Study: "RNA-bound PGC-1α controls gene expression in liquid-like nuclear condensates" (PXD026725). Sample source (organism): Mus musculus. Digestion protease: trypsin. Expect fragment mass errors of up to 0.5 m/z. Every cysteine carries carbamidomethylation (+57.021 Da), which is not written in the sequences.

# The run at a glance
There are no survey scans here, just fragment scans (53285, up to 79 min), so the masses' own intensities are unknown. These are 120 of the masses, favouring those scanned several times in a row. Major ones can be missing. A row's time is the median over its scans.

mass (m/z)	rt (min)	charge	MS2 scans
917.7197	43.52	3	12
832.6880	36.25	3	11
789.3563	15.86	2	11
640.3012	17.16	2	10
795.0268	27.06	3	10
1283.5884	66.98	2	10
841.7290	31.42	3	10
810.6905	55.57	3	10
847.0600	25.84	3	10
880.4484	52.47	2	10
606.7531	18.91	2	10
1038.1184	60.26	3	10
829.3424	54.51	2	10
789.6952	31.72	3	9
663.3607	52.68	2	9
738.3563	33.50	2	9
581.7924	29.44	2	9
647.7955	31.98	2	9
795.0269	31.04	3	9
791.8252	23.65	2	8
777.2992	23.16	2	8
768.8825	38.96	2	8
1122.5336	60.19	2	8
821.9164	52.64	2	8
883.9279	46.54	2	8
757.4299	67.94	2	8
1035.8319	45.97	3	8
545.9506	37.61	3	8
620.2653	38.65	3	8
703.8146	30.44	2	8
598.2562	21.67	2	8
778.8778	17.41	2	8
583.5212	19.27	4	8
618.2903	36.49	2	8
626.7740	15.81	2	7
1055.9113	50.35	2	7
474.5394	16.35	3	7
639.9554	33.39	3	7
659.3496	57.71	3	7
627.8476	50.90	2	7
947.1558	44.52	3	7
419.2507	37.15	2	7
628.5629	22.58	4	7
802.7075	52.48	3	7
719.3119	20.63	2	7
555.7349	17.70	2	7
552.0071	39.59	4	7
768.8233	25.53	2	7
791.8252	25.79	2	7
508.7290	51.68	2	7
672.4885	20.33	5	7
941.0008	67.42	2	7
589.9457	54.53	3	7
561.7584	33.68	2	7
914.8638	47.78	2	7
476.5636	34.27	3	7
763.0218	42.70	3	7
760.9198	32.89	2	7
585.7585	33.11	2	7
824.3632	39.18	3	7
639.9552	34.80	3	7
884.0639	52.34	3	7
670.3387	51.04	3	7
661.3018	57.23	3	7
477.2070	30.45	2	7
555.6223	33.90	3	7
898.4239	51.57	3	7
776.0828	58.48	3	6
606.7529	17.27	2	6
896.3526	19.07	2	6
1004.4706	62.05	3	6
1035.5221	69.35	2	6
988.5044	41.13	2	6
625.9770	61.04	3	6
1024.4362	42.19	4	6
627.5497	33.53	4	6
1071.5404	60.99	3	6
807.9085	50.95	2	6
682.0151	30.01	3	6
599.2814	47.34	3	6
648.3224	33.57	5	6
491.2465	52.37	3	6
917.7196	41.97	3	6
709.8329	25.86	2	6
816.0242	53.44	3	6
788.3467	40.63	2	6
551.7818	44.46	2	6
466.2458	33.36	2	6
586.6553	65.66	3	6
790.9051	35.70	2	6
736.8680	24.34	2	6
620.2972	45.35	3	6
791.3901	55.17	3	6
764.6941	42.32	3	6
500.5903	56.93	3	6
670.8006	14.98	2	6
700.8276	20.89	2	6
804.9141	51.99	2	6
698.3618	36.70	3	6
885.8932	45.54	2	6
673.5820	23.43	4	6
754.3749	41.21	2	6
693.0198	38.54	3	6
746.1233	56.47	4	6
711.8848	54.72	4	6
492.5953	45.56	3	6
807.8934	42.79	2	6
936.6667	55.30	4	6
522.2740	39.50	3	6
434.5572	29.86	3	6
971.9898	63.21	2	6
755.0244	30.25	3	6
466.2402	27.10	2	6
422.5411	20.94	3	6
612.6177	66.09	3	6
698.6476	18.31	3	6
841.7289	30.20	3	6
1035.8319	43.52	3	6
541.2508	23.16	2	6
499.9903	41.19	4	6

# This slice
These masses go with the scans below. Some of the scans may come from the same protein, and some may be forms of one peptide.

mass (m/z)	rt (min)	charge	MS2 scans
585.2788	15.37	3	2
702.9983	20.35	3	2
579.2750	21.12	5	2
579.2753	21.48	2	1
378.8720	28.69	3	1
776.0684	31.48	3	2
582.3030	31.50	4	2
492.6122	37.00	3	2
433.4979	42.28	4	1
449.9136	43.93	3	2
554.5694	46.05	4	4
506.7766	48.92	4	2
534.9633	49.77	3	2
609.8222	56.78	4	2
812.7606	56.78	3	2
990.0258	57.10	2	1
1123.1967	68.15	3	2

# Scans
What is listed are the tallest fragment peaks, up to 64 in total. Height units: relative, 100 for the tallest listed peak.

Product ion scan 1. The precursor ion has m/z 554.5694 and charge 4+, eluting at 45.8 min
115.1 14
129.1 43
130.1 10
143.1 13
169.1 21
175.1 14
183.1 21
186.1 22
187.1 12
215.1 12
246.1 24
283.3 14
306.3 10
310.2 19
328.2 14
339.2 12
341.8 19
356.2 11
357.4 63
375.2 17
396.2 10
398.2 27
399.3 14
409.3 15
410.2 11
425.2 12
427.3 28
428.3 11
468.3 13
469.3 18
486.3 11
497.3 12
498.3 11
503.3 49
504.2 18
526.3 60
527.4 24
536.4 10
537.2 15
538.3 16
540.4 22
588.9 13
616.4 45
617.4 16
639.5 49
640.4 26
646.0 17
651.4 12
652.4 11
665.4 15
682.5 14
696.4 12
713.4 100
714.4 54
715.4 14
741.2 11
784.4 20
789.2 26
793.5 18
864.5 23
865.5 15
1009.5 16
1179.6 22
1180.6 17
Identified fragments: a2 115.1, b2 143.1, y1 175.1, y2 246.1, b4-18 310.2, b4 328.2, y6^2+ 357.4, y3 375.2, b5-18 409.3, b5 427.3, b5 iso1 428.3, y4 503.3, y4 iso1 504.2, b6 526.3, b6 iso1 527.4, y5 616.4, y5 iso1 617.4, b7 639.5, b7 iso1 640.4, y6-17 696.4, y6 713.4, y6 iso1 714.4, y7 784.4, y15^2+ 789.2, y11 1179.6, y11 iso1 1180.6
Peptide call: AAGKVVLPN[Deamidated]GKPVAQAPLQEAR
Chance of being right: 90%
From: Xin actin-binding repeat-containing protein 1 (Xirp1, O70373)

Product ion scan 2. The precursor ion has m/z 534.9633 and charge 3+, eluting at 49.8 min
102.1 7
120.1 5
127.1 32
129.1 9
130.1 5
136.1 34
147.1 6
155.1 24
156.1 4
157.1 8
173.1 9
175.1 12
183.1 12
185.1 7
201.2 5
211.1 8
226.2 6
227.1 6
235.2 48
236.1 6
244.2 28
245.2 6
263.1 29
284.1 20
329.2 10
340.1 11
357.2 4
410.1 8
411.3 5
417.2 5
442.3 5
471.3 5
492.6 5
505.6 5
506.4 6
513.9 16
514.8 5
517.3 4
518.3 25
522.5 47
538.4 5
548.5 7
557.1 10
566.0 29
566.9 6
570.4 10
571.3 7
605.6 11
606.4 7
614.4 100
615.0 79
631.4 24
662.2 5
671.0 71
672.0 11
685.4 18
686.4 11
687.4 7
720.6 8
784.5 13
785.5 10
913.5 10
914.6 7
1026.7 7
Identified fragments: immonium Y 136.1, y1-18 157.1, y1 175.1, y3^2+ 226.2, a2 235.2, b2 263.1, b6^2+ 329.2, y9^2+ 522.5, y4 548.5, y10^2+ 566.0, y11^2+ 614.4, y12^2+ 671.0, y13^2+ 720.6
Peptide call: YVLPSPGQGRPYIR
Chance of being right: 99%
From: Xin actin-binding repeat-containing protein 1 (Xirp1, O70373)

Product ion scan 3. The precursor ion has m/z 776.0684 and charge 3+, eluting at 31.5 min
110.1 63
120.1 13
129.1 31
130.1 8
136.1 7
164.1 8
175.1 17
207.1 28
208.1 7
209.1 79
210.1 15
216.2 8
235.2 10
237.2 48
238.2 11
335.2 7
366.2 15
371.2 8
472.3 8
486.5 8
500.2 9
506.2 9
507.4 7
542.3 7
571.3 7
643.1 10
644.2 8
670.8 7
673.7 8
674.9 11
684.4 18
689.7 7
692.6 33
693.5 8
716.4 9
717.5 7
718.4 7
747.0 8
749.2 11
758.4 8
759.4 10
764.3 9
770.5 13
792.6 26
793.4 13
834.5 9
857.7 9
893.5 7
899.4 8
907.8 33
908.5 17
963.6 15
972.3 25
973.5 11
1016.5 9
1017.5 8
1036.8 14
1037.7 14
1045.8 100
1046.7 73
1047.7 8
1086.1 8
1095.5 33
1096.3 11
Identified fragments: immonium H 110.1, immonium F 120.1, y1 175.1, a2 209.1, b2 237.2, b3-18 366.2, y3 371.2, b8^2+ 472.3, y13^2+ 692.6, y14^2+ 749.2, b14^2+ 764.3, y15^2+ 792.6, y17^2+ 907.8, y18^2+ 972.3, y19^2+ 1045.8, y20-18^2+ 1086.1, y20^2+ 1095.5
Peptide call: HVFETESLPASNQSSGRKPVR
Chance of being right: 99%
From: Xin actin-binding repeat-containing protein 1 (Xirp1, O70373)

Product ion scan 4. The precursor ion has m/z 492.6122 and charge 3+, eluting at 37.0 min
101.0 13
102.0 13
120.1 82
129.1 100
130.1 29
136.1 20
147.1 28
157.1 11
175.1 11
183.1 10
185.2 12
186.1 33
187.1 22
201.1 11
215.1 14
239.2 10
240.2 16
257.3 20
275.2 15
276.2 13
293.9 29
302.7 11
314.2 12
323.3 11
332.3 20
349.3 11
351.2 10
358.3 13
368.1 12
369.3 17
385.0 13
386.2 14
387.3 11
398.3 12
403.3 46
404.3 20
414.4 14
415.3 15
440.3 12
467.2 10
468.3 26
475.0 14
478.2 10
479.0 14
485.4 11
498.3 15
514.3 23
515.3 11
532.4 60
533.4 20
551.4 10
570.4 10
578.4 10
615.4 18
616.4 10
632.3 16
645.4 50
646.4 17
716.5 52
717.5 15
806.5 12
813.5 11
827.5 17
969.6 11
Identified fragments: a1 101.0, immonium F 120.1, y1-18 or b2^2+ 129.1, y1 147.1, b2-18 239.2, b2-17 240.2, b2 or y2-18 257.3, y2 275.2, y3-18 or y6-18^2+ 314.2, y6^2+ 323.3, y3 332.3, b3 386.2, y4 403.3, b4-17 468.3, b4 485.4, y5-18 514.3, y5 532.4, y5 iso1 533.4, b5 632.3, y6 645.4, y6 iso1 646.4, y7 716.5, y7 iso1 717.5, b7-18 813.5, y8-17 827.5
Peptide call: QKEVFQALEAGKK
Chance of being right: 99%
From: Xin actin-binding repeat-containing protein 1 (Xirp1, O70373)

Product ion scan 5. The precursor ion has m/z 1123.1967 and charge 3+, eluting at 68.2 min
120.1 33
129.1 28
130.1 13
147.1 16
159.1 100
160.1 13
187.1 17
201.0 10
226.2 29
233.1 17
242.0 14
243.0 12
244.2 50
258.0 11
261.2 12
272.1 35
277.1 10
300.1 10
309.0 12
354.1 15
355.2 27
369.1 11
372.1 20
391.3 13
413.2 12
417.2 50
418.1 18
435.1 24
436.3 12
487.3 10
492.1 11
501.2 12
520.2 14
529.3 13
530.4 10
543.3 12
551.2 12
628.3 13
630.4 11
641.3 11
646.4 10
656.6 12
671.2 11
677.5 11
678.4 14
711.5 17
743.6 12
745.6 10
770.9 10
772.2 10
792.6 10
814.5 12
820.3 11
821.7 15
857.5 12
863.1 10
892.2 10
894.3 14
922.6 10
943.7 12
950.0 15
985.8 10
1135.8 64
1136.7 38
Identified fragments: immonium F 120.1, y1-18 129.1, y1 147.1, immonium W 159.1, y2-18 226.2, y2 244.2, y3-18 354.1, y3-17 355.2, y3 372.1, b3-18 417.2, b3-18 iso1 418.1, b3 435.1, y4 501.2, y5 630.4, y14^2+ 821.7, y15^2+ 857.5, y21^2+ 1135.8
Peptide call: FTWLFENCPMGSLAAESIRGDNLQEEQPK
Chance of being right: 90%
From: Xin actin-binding repeat-containing protein 1 (Xirp1, O70373)

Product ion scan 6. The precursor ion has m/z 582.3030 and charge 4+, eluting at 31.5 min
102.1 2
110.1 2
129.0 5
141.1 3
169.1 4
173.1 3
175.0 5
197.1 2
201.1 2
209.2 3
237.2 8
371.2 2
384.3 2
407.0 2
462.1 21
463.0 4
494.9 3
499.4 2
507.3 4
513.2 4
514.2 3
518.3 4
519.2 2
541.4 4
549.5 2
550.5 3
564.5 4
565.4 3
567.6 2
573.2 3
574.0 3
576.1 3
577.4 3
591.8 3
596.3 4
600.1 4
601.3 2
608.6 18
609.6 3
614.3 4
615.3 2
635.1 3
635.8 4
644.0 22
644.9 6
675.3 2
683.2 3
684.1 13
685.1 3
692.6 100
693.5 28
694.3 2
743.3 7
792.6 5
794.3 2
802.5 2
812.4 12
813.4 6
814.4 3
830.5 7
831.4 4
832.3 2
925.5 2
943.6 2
The same neutral mass as scan 3, at another charge and at about the same time. Shared peaks include scan 3's b2, y13^2+ and y15^2+.
Identified fragments: b2 237.2, b3 384.3, y13^3+ 462.1, y4 499.4, b4 513.2, b5-18 596.3, y11^2+ 608.6, b5 614.3, y12^2+ 644.0, y13-17^2+ 684.1, y13^2+ 692.6, b6 743.3, y15^2+ 792.6, b7-18 812.4, b7-18 iso1 813.4, b7 830.5, b7 iso1 831.4, b8 943.6
Peptide call: HVFETESLPASNQSSGRKPVR
Chance of being right: 99%
From: Xin actin-binding repeat-containing protein 1 (Xirp1, O70373)

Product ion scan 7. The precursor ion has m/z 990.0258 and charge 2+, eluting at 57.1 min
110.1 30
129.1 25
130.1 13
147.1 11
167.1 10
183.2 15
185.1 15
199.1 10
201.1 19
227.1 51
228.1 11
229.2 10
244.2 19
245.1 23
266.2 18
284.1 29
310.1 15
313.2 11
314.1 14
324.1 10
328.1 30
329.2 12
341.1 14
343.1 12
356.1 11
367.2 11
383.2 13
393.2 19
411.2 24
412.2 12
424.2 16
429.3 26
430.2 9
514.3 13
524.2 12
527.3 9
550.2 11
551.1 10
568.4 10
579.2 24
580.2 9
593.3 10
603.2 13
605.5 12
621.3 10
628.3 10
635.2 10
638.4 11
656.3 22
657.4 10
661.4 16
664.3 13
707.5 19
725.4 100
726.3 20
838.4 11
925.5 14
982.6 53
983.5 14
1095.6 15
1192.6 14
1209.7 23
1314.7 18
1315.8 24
Identified fragments: immonium H 110.1, y1-18 129.1, y1 147.1, a2 201.1, b2 229.2, y2-18 266.2, y2 284.1, y3 383.2, y5 527.3, y12^2+ 605.5, y6 628.3, y7 725.4, y7 iso1 726.3, y8 838.4, y9 925.5, y10 982.6, y10 iso1 983.5, y11 1095.6, y12 1209.7
Peptide call: EVPETTINLGSIPTGSVHK
Chance of being right: 99%
From: Xin actin-binding repeat-containing protein 1 (Xirp1, O70373)

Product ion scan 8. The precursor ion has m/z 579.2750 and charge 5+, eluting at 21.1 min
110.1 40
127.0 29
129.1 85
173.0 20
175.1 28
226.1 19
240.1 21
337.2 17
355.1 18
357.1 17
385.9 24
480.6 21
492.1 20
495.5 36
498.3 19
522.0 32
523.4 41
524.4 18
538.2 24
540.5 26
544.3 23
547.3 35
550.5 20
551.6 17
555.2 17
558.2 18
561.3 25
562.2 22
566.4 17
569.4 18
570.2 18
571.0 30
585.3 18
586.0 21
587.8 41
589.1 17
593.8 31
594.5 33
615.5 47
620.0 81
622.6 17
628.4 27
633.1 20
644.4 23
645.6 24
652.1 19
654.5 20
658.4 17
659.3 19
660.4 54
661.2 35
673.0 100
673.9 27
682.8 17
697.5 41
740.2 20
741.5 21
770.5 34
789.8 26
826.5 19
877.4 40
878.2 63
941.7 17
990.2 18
Identified fragments: immonium H 110.1, b2 173.0, y1 175.1, y3-18 357.1, y5 547.3, y10^2+ 593.8, y11^2+ 644.4, y6-17 659.3, y19^3+ 660.4, y12^2+ 673.0, y13^2+ 741.5, y17^2+ 877.4, y18^2+ 941.7, y19^2+ 990.2
Peptide call: GDNLQEEQPKGSAGHGTPERQETAAER
Chance of being right: 90%
From: Xin actin-binding repeat-containing protein 1 (Xirp1, O70373)

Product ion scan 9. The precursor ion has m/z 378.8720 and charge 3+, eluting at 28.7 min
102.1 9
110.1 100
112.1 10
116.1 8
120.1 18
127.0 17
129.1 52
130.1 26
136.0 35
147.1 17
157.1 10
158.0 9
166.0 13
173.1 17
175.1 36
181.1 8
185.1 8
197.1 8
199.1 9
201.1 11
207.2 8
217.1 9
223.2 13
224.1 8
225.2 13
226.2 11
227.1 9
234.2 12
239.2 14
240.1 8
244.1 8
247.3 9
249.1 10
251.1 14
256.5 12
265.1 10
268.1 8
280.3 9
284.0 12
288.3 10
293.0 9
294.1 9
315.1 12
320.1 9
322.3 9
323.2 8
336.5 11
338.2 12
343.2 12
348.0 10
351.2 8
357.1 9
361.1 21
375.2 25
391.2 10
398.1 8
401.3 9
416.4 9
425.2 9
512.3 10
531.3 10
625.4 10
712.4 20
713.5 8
Identified fragments: immonium H 110.1, b2 173.1, y1 175.1, b3-18 268.1, y2 288.3, y3 375.2, y7^2+ 425.2, y4 512.3, y5 625.4, y6 712.4, y6 iso1 713.5
Peptide call: GDLHSLHSLR
Chance of being right: 99%
From: Xin actin-binding repeat-containing protein 1 (Xirp1, O70373)

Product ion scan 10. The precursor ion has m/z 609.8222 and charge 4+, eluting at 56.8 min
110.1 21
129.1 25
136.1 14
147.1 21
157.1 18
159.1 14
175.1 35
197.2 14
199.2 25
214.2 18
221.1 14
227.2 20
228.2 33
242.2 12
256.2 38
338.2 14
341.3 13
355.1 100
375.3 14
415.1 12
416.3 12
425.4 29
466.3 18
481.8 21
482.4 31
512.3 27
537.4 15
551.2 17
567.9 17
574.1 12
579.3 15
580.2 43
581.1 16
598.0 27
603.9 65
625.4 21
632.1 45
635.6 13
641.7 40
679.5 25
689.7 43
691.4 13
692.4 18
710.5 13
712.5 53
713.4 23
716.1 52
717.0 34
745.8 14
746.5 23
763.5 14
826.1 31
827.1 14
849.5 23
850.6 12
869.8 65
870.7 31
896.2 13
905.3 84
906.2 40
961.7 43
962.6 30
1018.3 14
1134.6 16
Against scan 9, the neutral mass is about 1301.67 Da heavier. The peaks in common include that scan's y3, y4, y5, y6 and y7^2+.
Identified fragments: immonium H 110.1, a2 147.1, b2-18 or y1-18 157.1, y1 or b2 175.1, y3 375.3, y7^2+ 425.4, y8^2+ 481.8, y4 512.3, y14^3+ 551.2, y10^2+ 567.9, y15^3+ 580.2, y16^3+ 603.9, y5 625.4, y11^2+ 632.1, y17^3+ 641.7, y12^2+ 689.7, y6 712.5, y6 iso1 713.4, y13^2+ 745.8, y14^2+ 826.1, y7 849.5, y7 iso1 850.6, y15^2+ 869.8, y16^2+ 905.3, y17^2+ 961.7, y8 962.6, y18^2+ 1018.3, y10 1134.6
Peptide call: SSVQLLASCIDKGDLHSLHSLR
Chance of being right: 99%
From: Xin actin-binding repeat-containing protein 1 (Xirp1, O70373)

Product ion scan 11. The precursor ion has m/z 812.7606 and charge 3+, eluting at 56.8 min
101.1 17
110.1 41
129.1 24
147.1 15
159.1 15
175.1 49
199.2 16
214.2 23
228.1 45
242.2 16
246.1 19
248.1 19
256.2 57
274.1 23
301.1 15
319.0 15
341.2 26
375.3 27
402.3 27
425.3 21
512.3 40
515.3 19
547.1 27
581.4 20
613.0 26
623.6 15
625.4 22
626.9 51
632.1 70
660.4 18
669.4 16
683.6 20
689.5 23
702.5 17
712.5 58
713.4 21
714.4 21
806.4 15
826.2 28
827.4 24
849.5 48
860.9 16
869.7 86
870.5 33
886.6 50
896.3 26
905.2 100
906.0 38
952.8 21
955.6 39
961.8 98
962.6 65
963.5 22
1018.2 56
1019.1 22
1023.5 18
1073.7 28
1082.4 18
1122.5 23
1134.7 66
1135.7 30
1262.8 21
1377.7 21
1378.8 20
Same neutral mass as scan 10, in a different charge state and at about the same time. The peaks in common include scan 10's y10, y11^2+, y12^2+, y14^2+, y15^2+, y16^2+, y17^2+ and y18^2+.
Identified fragments: immonium H 110.1, a2 147.1, b2 or y1 175.1, a3 246.1, b3-18 256.2, b3 274.1, y3 375.3, b4 402.3, y7^2+ 425.3, y4 512.3, b5 515.3, y5 625.4, y11^2+ 632.1, y12^2+ 689.5, y6 712.5, y6 iso1 713.4, y14^2+ 826.2, y7 849.5, y15^2+ 869.7, y16^2+ 905.2, y17^2+ 961.8, y8 962.6, y8 iso1 963.5, y18^2+ 1018.2, y19^2+ 1082.4, y10 1134.7, y10 iso1 1135.7, y11 1262.8, y12 1377.7, y12 iso1 1378.8
Peptide call: SSVQLLASCIDKGDLHSLHSLR
Chance of being right: 99%
From: Xin actin-binding repeat-containing protein 1 (Xirp1, O70373)

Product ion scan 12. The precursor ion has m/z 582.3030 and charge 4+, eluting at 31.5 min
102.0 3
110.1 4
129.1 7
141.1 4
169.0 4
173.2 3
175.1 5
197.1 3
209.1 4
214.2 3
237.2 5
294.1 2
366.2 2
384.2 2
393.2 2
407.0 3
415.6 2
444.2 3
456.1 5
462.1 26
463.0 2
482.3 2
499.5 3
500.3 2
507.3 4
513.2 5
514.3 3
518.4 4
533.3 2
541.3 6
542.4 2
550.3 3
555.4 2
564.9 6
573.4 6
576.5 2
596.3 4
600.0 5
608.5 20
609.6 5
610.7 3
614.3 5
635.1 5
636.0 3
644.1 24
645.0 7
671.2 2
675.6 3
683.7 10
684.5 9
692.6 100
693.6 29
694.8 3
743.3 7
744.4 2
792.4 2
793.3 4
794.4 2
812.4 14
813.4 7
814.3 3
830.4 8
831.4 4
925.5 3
Same precursor as scan 6 and at about the same time. The peaks in common include scan 6's b5, b6, b7, y11^2+, y12^2+, y13^2+, y13^3+ and y15^2+.
Identified fragments: y1 175.1, a2 209.1, b2 237.2, b3-18 366.2, b3 384.2, y13^3+ 462.1, y4-17 482.3, b4 513.2, y10^2+ 564.9, b5-18 596.3, y11^2+ 608.5, b5 614.3, y12^2+ 644.1, y13-18^2+ or y13-17^2+ 683.7, y13^2+ 692.6, b6 743.3, b6 iso1 744.4, y15^2+ 792.4, b7-18 812.4, b7-18 iso1 813.4, b7 830.4, b7 iso1 831.4, b8-18 925.5
Peptide call: HVFETESLPASNQSSGRKPVR
Chance of being right: 99%
From: Xin actin-binding repeat-containing protein 1 (Xirp1, O70373)

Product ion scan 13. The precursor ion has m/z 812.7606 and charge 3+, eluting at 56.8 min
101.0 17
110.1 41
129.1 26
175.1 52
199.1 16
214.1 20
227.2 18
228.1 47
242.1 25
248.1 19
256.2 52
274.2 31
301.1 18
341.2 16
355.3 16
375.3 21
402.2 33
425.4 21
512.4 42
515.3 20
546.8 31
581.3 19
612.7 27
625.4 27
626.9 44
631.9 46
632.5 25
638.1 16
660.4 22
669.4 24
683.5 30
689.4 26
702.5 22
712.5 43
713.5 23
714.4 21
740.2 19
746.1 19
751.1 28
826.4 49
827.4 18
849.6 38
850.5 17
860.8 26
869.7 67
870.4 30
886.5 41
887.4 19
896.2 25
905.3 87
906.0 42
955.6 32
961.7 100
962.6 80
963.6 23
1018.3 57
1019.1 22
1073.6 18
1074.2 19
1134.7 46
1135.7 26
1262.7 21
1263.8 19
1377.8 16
The same precursor as scan 11 and at about the same time. Recurring here: that scan's y11^2+, y12, y12^2+, y14^2+, y15^2+, y16^2+, y17^2+ and y18^2+.
Identified fragments: immonium H 110.1, y1 or b2 175.1, b3-18 256.2, b3 274.2, y3 375.3, b4 402.2, y7^2+ 425.4, y4 512.4, b5 515.3, y5 625.4, y11^2+ 631.9, y12^2+ 689.4, y6 712.5, y6 iso1 713.5, y13^2+ 746.1, y14^2+ 826.4, y7 849.6, y7 iso1 850.5, y15^2+ 869.7, y16^2+ 905.3, y17^2+ 961.7, y8 962.6, y8 iso1 963.6, y18^2+ 1018.3, y10 1134.7, y10 iso1 1135.7, y11 1262.7, y11 iso1 1263.8, y12 1377.8
Peptide call: SSVQLLASCIDKGDLHSLHSLR
Chance of being right: 99%
From: Xin actin-binding repeat-containing protein 1 (Xirp1, O70373)

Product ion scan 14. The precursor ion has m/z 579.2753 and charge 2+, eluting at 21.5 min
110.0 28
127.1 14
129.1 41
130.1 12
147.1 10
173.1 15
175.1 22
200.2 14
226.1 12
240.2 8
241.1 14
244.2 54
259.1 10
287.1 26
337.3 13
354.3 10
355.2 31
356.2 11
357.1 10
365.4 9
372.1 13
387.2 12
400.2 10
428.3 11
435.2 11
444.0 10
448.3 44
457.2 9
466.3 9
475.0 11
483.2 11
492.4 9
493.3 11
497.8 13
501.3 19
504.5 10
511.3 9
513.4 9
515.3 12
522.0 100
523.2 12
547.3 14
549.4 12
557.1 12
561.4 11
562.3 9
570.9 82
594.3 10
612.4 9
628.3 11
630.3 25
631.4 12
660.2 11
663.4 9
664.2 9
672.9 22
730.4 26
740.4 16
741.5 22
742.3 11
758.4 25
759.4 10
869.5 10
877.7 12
Relative to scan 5, this peptide measures about 2210.03 Da lighter. Recurring here: that scan's y1, y2, y4 and y5.
Identified fragments: y1-18 129.1, y1 147.1, b2 173.1, y2 244.2, a3 259.1, b3 287.1, y3-18 354.3, y3-17 355.2, y3 or a4 372.1, b4 400.2, y4-18 483.2, y8^2+ 493.3, y4 501.3, y5-18 612.4, y5 630.3, y5 iso1 631.4, y6-18 740.4, y6 758.4, y6 iso1 759.4
Peptide call: GDNLQEEQPK
Chance of being right: 99%
From: Xin actin-binding repeat-containing protein 1 (Xirp1, O70373)

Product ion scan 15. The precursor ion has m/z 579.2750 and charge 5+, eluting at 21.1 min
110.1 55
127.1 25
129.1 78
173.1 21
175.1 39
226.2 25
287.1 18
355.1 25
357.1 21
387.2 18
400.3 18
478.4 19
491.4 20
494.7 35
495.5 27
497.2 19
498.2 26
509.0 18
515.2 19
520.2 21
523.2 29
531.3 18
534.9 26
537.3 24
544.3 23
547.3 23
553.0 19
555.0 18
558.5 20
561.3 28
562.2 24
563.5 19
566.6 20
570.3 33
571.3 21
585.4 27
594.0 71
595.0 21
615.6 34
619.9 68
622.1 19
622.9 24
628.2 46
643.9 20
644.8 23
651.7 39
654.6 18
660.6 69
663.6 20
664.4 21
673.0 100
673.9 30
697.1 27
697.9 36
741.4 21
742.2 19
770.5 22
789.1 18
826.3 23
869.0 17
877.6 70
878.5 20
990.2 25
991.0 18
The same precursor as scan 8 and at about the same time. Recurring here: that scan's y1, y5, y10^2+, y12^2+, y13^2+, y17^2+, y19^2+ and y19^3+.
Identified fragments: immonium H 110.1, b2 173.1, y1 175.1, b3 287.1, y3-18 357.1, b4 400.3, y13^3+ 494.7, y5 547.3, y16^3+ 566.6, b10^2+ 570.3, y10^2+ 594.0, y18^3+ 628.2, y19^3+ 660.6, y12^2+ 673.0, y13^2+ 741.4, y17^2+ 877.6, y19^2+ 990.2
Peptide call: GDNLQEEQPKGSAGHGTPERQETAAER
Chance of being right: 99%
From: Xin actin-binding repeat-containing protein 1 (Xirp1, O70373)

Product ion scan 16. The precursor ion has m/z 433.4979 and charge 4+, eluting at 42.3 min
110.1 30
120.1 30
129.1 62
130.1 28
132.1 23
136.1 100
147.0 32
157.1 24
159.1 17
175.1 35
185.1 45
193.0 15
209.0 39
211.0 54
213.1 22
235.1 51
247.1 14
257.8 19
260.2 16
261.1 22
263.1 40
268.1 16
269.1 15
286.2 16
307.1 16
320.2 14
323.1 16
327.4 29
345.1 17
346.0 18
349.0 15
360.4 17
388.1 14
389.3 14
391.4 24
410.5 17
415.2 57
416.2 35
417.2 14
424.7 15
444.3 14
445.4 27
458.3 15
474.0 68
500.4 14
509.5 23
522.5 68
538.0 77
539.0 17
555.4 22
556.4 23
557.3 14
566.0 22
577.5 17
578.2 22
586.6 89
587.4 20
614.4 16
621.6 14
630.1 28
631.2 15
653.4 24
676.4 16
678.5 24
Relative to scan 2, the neutral mass is about 128.09 Da heavier. Recurring here: that scan's b2. Shifted by that mass, divided by the ion's charge: scan 2's y4 to 676.4 (y5 here), y9^2+ to 586.6 (y10^2+ here), y10^2+ to 630.1 (y11^2+ here), y11^2+ to 678.5 (y12^2+ here).
Identified fragments: y1-18 129.1, immonium Y 136.1, y1 147.0, a2 235.1, b2 263.1, y7^2+ 445.4, y8^2+ 509.5, y9^2+ 538.0, y10^2+ 586.6, y11^2+ 630.1, y5 676.4, y12^2+ 678.5
Peptide call: YVLPSPGQGRPYIRK
Chance of being right: 99%
From: Xin actin-binding repeat-containing protein 1 (Xirp1, O70373)

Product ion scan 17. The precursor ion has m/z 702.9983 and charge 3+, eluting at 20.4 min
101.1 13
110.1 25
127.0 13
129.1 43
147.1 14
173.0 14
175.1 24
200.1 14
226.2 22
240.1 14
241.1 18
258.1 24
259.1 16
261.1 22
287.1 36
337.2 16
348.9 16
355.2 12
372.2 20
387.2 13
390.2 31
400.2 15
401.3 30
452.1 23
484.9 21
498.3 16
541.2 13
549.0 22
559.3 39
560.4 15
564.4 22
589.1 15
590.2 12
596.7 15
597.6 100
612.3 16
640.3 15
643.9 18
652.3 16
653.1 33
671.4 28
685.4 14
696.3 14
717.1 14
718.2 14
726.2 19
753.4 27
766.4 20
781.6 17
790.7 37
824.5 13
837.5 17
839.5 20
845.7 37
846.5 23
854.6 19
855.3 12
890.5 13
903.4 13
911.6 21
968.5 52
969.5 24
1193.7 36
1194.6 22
Against scan 8, the neutral mass is about 785.37 Da lighter. Recurring here: that scan's b2 and y1. Moved by the same mass, divided by the ion's charge: scan 8's y13^2+ to 348.9 (y6^2+ here), y17^2+ to 484.9 (y10^2+ here), y18^2+ to 549.0 (y11^2+ here), y19^2+ to 597.6 (y12^2+ here).
Identified fragments: immonium H 110.1, b2 173.0, y1 175.1, b3 287.1, y6^2+ 348.9, a4 372.2, b4 400.2, y3 401.3, y10^2+ 484.9, y11^2+ 549.0, y5 559.3, y5 iso1 560.4, y12^2+ 597.6, b6-17 640.3, y6 696.3, y14-18^2+ 717.1, y14^2+ 726.2, y7 753.4, y15-18^2+ 781.6, y15^2+ 790.7, y8 824.5, y16^2+ 854.6, y9 911.6, y10 968.5, y10 iso1 969.5, y12 1193.7, y12 iso1 1194.6
Peptide call: GDNLQEEQPKGSAGHGTPER
Chance of being right: 99%
From: Xin actin-binding repeat-containing protein 1 (Xirp1, O70373)

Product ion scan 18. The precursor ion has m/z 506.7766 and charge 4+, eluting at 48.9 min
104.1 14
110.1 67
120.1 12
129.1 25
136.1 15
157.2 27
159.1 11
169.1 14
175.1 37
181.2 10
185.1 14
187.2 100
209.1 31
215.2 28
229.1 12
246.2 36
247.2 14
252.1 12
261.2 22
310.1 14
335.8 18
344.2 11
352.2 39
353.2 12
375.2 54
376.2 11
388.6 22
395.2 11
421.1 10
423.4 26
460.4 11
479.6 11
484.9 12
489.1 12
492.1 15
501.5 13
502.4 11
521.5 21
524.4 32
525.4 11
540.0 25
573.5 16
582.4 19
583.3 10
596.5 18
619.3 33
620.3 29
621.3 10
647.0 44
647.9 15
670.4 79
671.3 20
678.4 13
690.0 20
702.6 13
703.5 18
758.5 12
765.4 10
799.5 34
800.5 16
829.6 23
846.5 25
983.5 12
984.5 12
Identified fragments: immonium M 104.1, immonium H 110.1, y1 175.1, a2 187.2, b2 215.2, y2-17 229.1, y2 246.2, b3 352.2, b3 iso1 353.2, y3 375.2, y3 iso1 376.2, y7^2+ or a4 395.2, b10^2+ 521.5, b5 524.4, b5 iso1 525.4, y5 619.3, b13^2+ 647.0, b7 678.4, y13^2+ 702.6, b14^2+ 703.5, y8 846.5, y9 983.5
Peptide call: TLHATPGILHHGGILMEAR
Chance of being right: 99%
From: Xin actin-binding repeat-containing protein 1 (Xirp1, O70373)

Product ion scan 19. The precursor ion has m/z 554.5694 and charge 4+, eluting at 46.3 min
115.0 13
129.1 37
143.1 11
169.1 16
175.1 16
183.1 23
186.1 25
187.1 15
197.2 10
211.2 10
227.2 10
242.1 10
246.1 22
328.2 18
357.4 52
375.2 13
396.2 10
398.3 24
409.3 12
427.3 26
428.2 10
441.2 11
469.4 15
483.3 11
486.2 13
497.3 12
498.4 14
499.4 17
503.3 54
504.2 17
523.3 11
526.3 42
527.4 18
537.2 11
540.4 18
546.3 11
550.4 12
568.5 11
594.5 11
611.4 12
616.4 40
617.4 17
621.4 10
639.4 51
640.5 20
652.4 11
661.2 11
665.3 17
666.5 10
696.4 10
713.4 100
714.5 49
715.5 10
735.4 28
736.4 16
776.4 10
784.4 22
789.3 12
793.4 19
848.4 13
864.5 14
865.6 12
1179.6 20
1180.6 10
Same precursor as scan 1. The peaks in common include that scan's y3, y4, y5, y6, y6^2+, y7, y11 and y15^2+.
Identified fragments: a2 115.0, b2 143.1, y1 175.1, y2 246.1, b4 328.2, y6^2+ 357.4, y3 375.2, b5-18 409.3, b5 427.3, b5 iso1 428.2, y4-17 486.2, a6 498.4, y4 503.3, y4 iso1 504.2, b6 526.3, b6 iso1 527.4, parent-18^4+ 550.4, a7 611.4, y5 616.4, y5 iso1 617.4, b7 639.4, b7 iso1 640.5, b14^2+ 652.4, y6-17 696.4, y6 713.4, y6 iso1 714.5, y7 784.4, y15^2+ 789.3, y11 1179.6, y11 iso1 1180.6
Peptide call: AAGKVVLPN[Deamidated]GKPVAQAPLQEAR
Chance of being right: 98%
From: Xin actin-binding repeat-containing protein 1 (Xirp1, O70373)

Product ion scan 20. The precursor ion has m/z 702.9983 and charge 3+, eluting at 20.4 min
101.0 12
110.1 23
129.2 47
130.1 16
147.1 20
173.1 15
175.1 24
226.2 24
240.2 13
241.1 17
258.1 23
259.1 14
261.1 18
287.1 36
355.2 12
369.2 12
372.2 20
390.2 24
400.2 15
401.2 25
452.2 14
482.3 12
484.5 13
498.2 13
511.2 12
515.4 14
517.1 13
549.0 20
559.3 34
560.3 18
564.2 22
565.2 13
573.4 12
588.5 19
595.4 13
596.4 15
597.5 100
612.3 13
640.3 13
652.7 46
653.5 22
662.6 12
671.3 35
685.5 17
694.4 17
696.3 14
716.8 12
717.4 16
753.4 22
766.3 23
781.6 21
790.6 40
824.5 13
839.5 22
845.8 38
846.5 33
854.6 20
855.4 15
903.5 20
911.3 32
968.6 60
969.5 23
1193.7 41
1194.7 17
Same precursor as scan 17 and at about the same time. Shared peaks include scan 17's y6, y7, y8, y11^2+, y12, y12^2+, y15^2+ and y16^2+.
Identified fragments: immonium H 110.1, b2 173.1, y1 175.1, b3 287.1, a4 372.2, b4 400.2, y3 401.2, b5-17 511.2, y11^2+ 549.0, y5 559.3, y12-18^2+ 588.5, y12^2+ 597.5, b6-17 640.3, y6 696.3, y7 753.4, y15-18^2+ 781.6, y15^2+ 790.6, y8 824.5, y16^2+ 854.6, y17^2+ 911.3, y12 1193.7, y12 iso1 1194.7
Peptide call: GDNLQEEQPKGSAGHGTPER
Chance of being right: 99%
From: Xin actin-binding repeat-containing protein 1 (Xirp1, O70373)

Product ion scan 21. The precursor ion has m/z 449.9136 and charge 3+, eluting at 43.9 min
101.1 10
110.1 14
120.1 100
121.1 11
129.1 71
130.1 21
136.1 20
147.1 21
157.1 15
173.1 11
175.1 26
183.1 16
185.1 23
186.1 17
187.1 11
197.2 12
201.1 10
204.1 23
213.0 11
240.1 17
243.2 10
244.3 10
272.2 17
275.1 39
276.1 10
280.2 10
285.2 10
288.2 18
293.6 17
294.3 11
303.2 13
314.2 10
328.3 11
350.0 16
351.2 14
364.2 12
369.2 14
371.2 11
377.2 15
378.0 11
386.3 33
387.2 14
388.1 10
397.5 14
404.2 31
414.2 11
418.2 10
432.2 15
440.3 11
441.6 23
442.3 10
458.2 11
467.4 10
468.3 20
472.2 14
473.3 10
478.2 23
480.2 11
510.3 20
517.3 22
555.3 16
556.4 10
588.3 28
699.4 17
Against scan 4, the neutral mass is about 128.10 Da lighter. The peaks in common include scan 4's b3 and y1. Moved by the same mass: that scan's y3 to 204.1 (y2 here), y4 to 275.1 (y3 here), y5 to 404.2 (y4 here), y6 to 517.3 (y5 here), y7 to 588.3 (y6 here).
Identified fragments: immonium F 120.1, y1-18 or b2^2+ 129.1, y1 147.1, y2 204.1, b2-17 240.1, b4^2+ 243.2, y3 275.1, b3-17 369.2, b3 386.3, y4 404.2, y8^2+ 432.2, y5 517.3, y6 588.3
Peptide call: QKEVFQALEAGK
Chance of being right: 99%
From: Xin actin-binding repeat-containing protein 1 (Xirp1, O70373)

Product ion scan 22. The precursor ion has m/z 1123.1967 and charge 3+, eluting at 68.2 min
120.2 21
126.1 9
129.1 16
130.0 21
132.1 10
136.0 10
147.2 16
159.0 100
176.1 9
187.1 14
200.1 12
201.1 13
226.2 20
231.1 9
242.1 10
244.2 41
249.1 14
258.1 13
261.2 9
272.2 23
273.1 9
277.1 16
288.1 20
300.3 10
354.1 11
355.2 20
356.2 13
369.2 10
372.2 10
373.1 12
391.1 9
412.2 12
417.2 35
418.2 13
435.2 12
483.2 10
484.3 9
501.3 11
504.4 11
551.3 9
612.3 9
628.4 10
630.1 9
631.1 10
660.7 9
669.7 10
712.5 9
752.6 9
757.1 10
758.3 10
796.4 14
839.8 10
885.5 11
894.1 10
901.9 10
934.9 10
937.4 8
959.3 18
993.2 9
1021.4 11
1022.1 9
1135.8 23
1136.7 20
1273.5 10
The same precursor as scan 5 and at about the same time. Shared peaks include that scan's b3, y1, y2, y3, y4, y5 and y21^2+.
Identified fragments: y1-18 129.1, y1-17 130.0, y1 147.2, immonium W 159.0, y2-18 226.2, b2-18 231.1, y2 244.2, b2 249.1, y3-17 355.2, y3 372.2, b3-18 417.2, b3-18 iso1 418.2, b3 435.2, y4-18 483.2, y4 501.3, y5-18 612.3, y5 630.1, y6 758.3, y18^2+ 993.2, y19^2+ 1021.4, y21^2+ 1135.8
Peptide call: FTWLFENCPMGSLAAESIRGDNLQEEQPK
Chance of being right: 90%
From: Xin actin-binding repeat-containing protein 1 (Xirp1, O70373)

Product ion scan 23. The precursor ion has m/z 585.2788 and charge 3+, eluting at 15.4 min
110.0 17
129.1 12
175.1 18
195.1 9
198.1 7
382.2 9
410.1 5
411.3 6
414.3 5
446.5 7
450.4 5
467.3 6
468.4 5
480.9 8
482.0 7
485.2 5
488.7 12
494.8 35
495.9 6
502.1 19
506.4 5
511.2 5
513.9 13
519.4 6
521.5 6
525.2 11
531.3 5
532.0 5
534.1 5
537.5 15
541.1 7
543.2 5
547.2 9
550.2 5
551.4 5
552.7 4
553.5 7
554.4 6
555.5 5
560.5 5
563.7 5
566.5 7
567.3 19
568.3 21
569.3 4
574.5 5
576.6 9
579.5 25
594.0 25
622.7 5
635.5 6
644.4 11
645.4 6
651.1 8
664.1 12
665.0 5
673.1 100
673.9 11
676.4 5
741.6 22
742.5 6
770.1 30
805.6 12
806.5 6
Relative to scan 8, this peptide measures about 1138.52 Da lighter. The peaks in common include scan 8's y1, y5, y10^2+, y11^2+, y12^2+ and y13^2+.
Identified fragments: immonium H 110.0, y1 175.1, b3-18 198.1, a5 382.2, b5 410.1, y8^2+ 480.9, y13^3+ 494.8, y14^3+ 513.9, y15^3+ 537.5, y5 547.2, b7-18 550.2, b7 568.3, b7 iso1 569.3, parent-18^3+ 579.5, y10^2+ 594.0, y11^2+ 644.4, y12^2+ 673.1, y6 676.4, y13^2+ 741.6, y14^2+ 770.1, y15^2+ 805.6
Peptide call: GSAGHGTPERQETAAER
Chance of being right: 99%
From: Xin actin-binding repeat-containing protein 1 (Xirp1, O70373)

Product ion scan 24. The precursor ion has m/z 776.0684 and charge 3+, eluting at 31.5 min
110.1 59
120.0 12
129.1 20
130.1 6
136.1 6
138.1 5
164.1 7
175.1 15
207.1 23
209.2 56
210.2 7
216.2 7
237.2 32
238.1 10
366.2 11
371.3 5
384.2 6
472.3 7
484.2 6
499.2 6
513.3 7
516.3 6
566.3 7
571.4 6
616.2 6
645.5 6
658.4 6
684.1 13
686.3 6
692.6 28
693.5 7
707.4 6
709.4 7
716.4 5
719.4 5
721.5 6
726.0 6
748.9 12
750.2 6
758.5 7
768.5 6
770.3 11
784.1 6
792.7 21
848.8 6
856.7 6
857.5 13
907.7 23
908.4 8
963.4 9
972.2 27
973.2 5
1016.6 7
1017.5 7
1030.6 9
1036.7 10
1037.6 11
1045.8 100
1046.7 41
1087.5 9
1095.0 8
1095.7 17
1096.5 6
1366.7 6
Same precursor as scan 3 and at about the same time. Recurring here: that scan's y1, y3, y13^2+, y14^2+, y15^2+, y17^2+, y18^2+ and y19^2+.
Identified fragments: immonium H 110.1, immonium F 120.0, y1 175.1, a2 209.2, b2 237.2, b3-18 366.2, y3 371.3, b3 384.2, b8^2+ 472.3, b4 513.3, y13^2+ 692.6, y14^2+ 748.9, parent-18^3+ 770.3, y15^2+ 792.7, y16^2+ 857.5, y17^2+ 907.7, y18-18^2+ or y18-17^2+ 963.4, y18^2+ 972.2, y19-18^2+ 1036.7, y19^2+ 1045.8, y20^2+ 1095.0, y13-17 1366.7
Peptide call: HVFETESLPASNQSSGRKPVR
Chance of being right: 99%
From: Xin actin-binding repeat-containing protein 1 (Xirp1, O70373)

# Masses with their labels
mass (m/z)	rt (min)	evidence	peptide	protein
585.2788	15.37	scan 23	GSAGHGTPERQETAAER	Xirp1
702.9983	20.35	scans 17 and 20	GDNLQEEQPKGSAGHGTPER	Xirp1
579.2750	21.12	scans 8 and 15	GDNLQEEQPKGSAGHGTPERQETAAER	Xirp1
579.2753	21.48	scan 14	GDNLQEEQPK	Xirp1
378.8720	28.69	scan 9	GDLHSLHSLR	Xirp1
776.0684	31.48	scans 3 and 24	HVFETESLPASNQSSGRKPVR	Xirp1
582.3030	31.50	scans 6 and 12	HVFETESLPASNQSSGRKPVR	Xirp1
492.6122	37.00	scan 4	QKEVFQALEAGKK	Xirp1
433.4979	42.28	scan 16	YVLPSPGQGRPYIRK	Xirp1
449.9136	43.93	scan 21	QKEVFQALEAGK	Xirp1
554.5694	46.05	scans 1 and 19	AAGKVVLPN[Deamidated]GKPVAQAPLQEAR	Xirp1
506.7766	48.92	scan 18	TLHATPGILHHGGILMEAR	Xirp1
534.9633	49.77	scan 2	YVLPSPGQGRPYIR	Xirp1
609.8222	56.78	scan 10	SSVQLLASCIDKGDLHSLHSLR	Xirp1
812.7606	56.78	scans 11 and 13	SSVQLLASCIDKGDLHSLHSLR	Xirp1
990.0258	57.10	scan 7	EVPETTINLGSIPTGSVHK	Xirp1
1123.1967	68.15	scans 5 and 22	FTWLFENCPMGSLAAESIRGDNLQEEQPK	Xirp1

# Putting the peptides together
- Scans 1, 2, 3, 4, 5, 6, 7, 8, 9, 10, 11, 12, 13, 14, 15, 16, 17, 18, 19, 20, 21, 22, 23 and 24: 15 peptides of Xin actin-binding repeat-containing protein 1 (Xirp1, O70373). These scans cover residues 665-685, 700-777, 781-799, 809-823, 928-949 and 1003-1024 of its 1129 residues.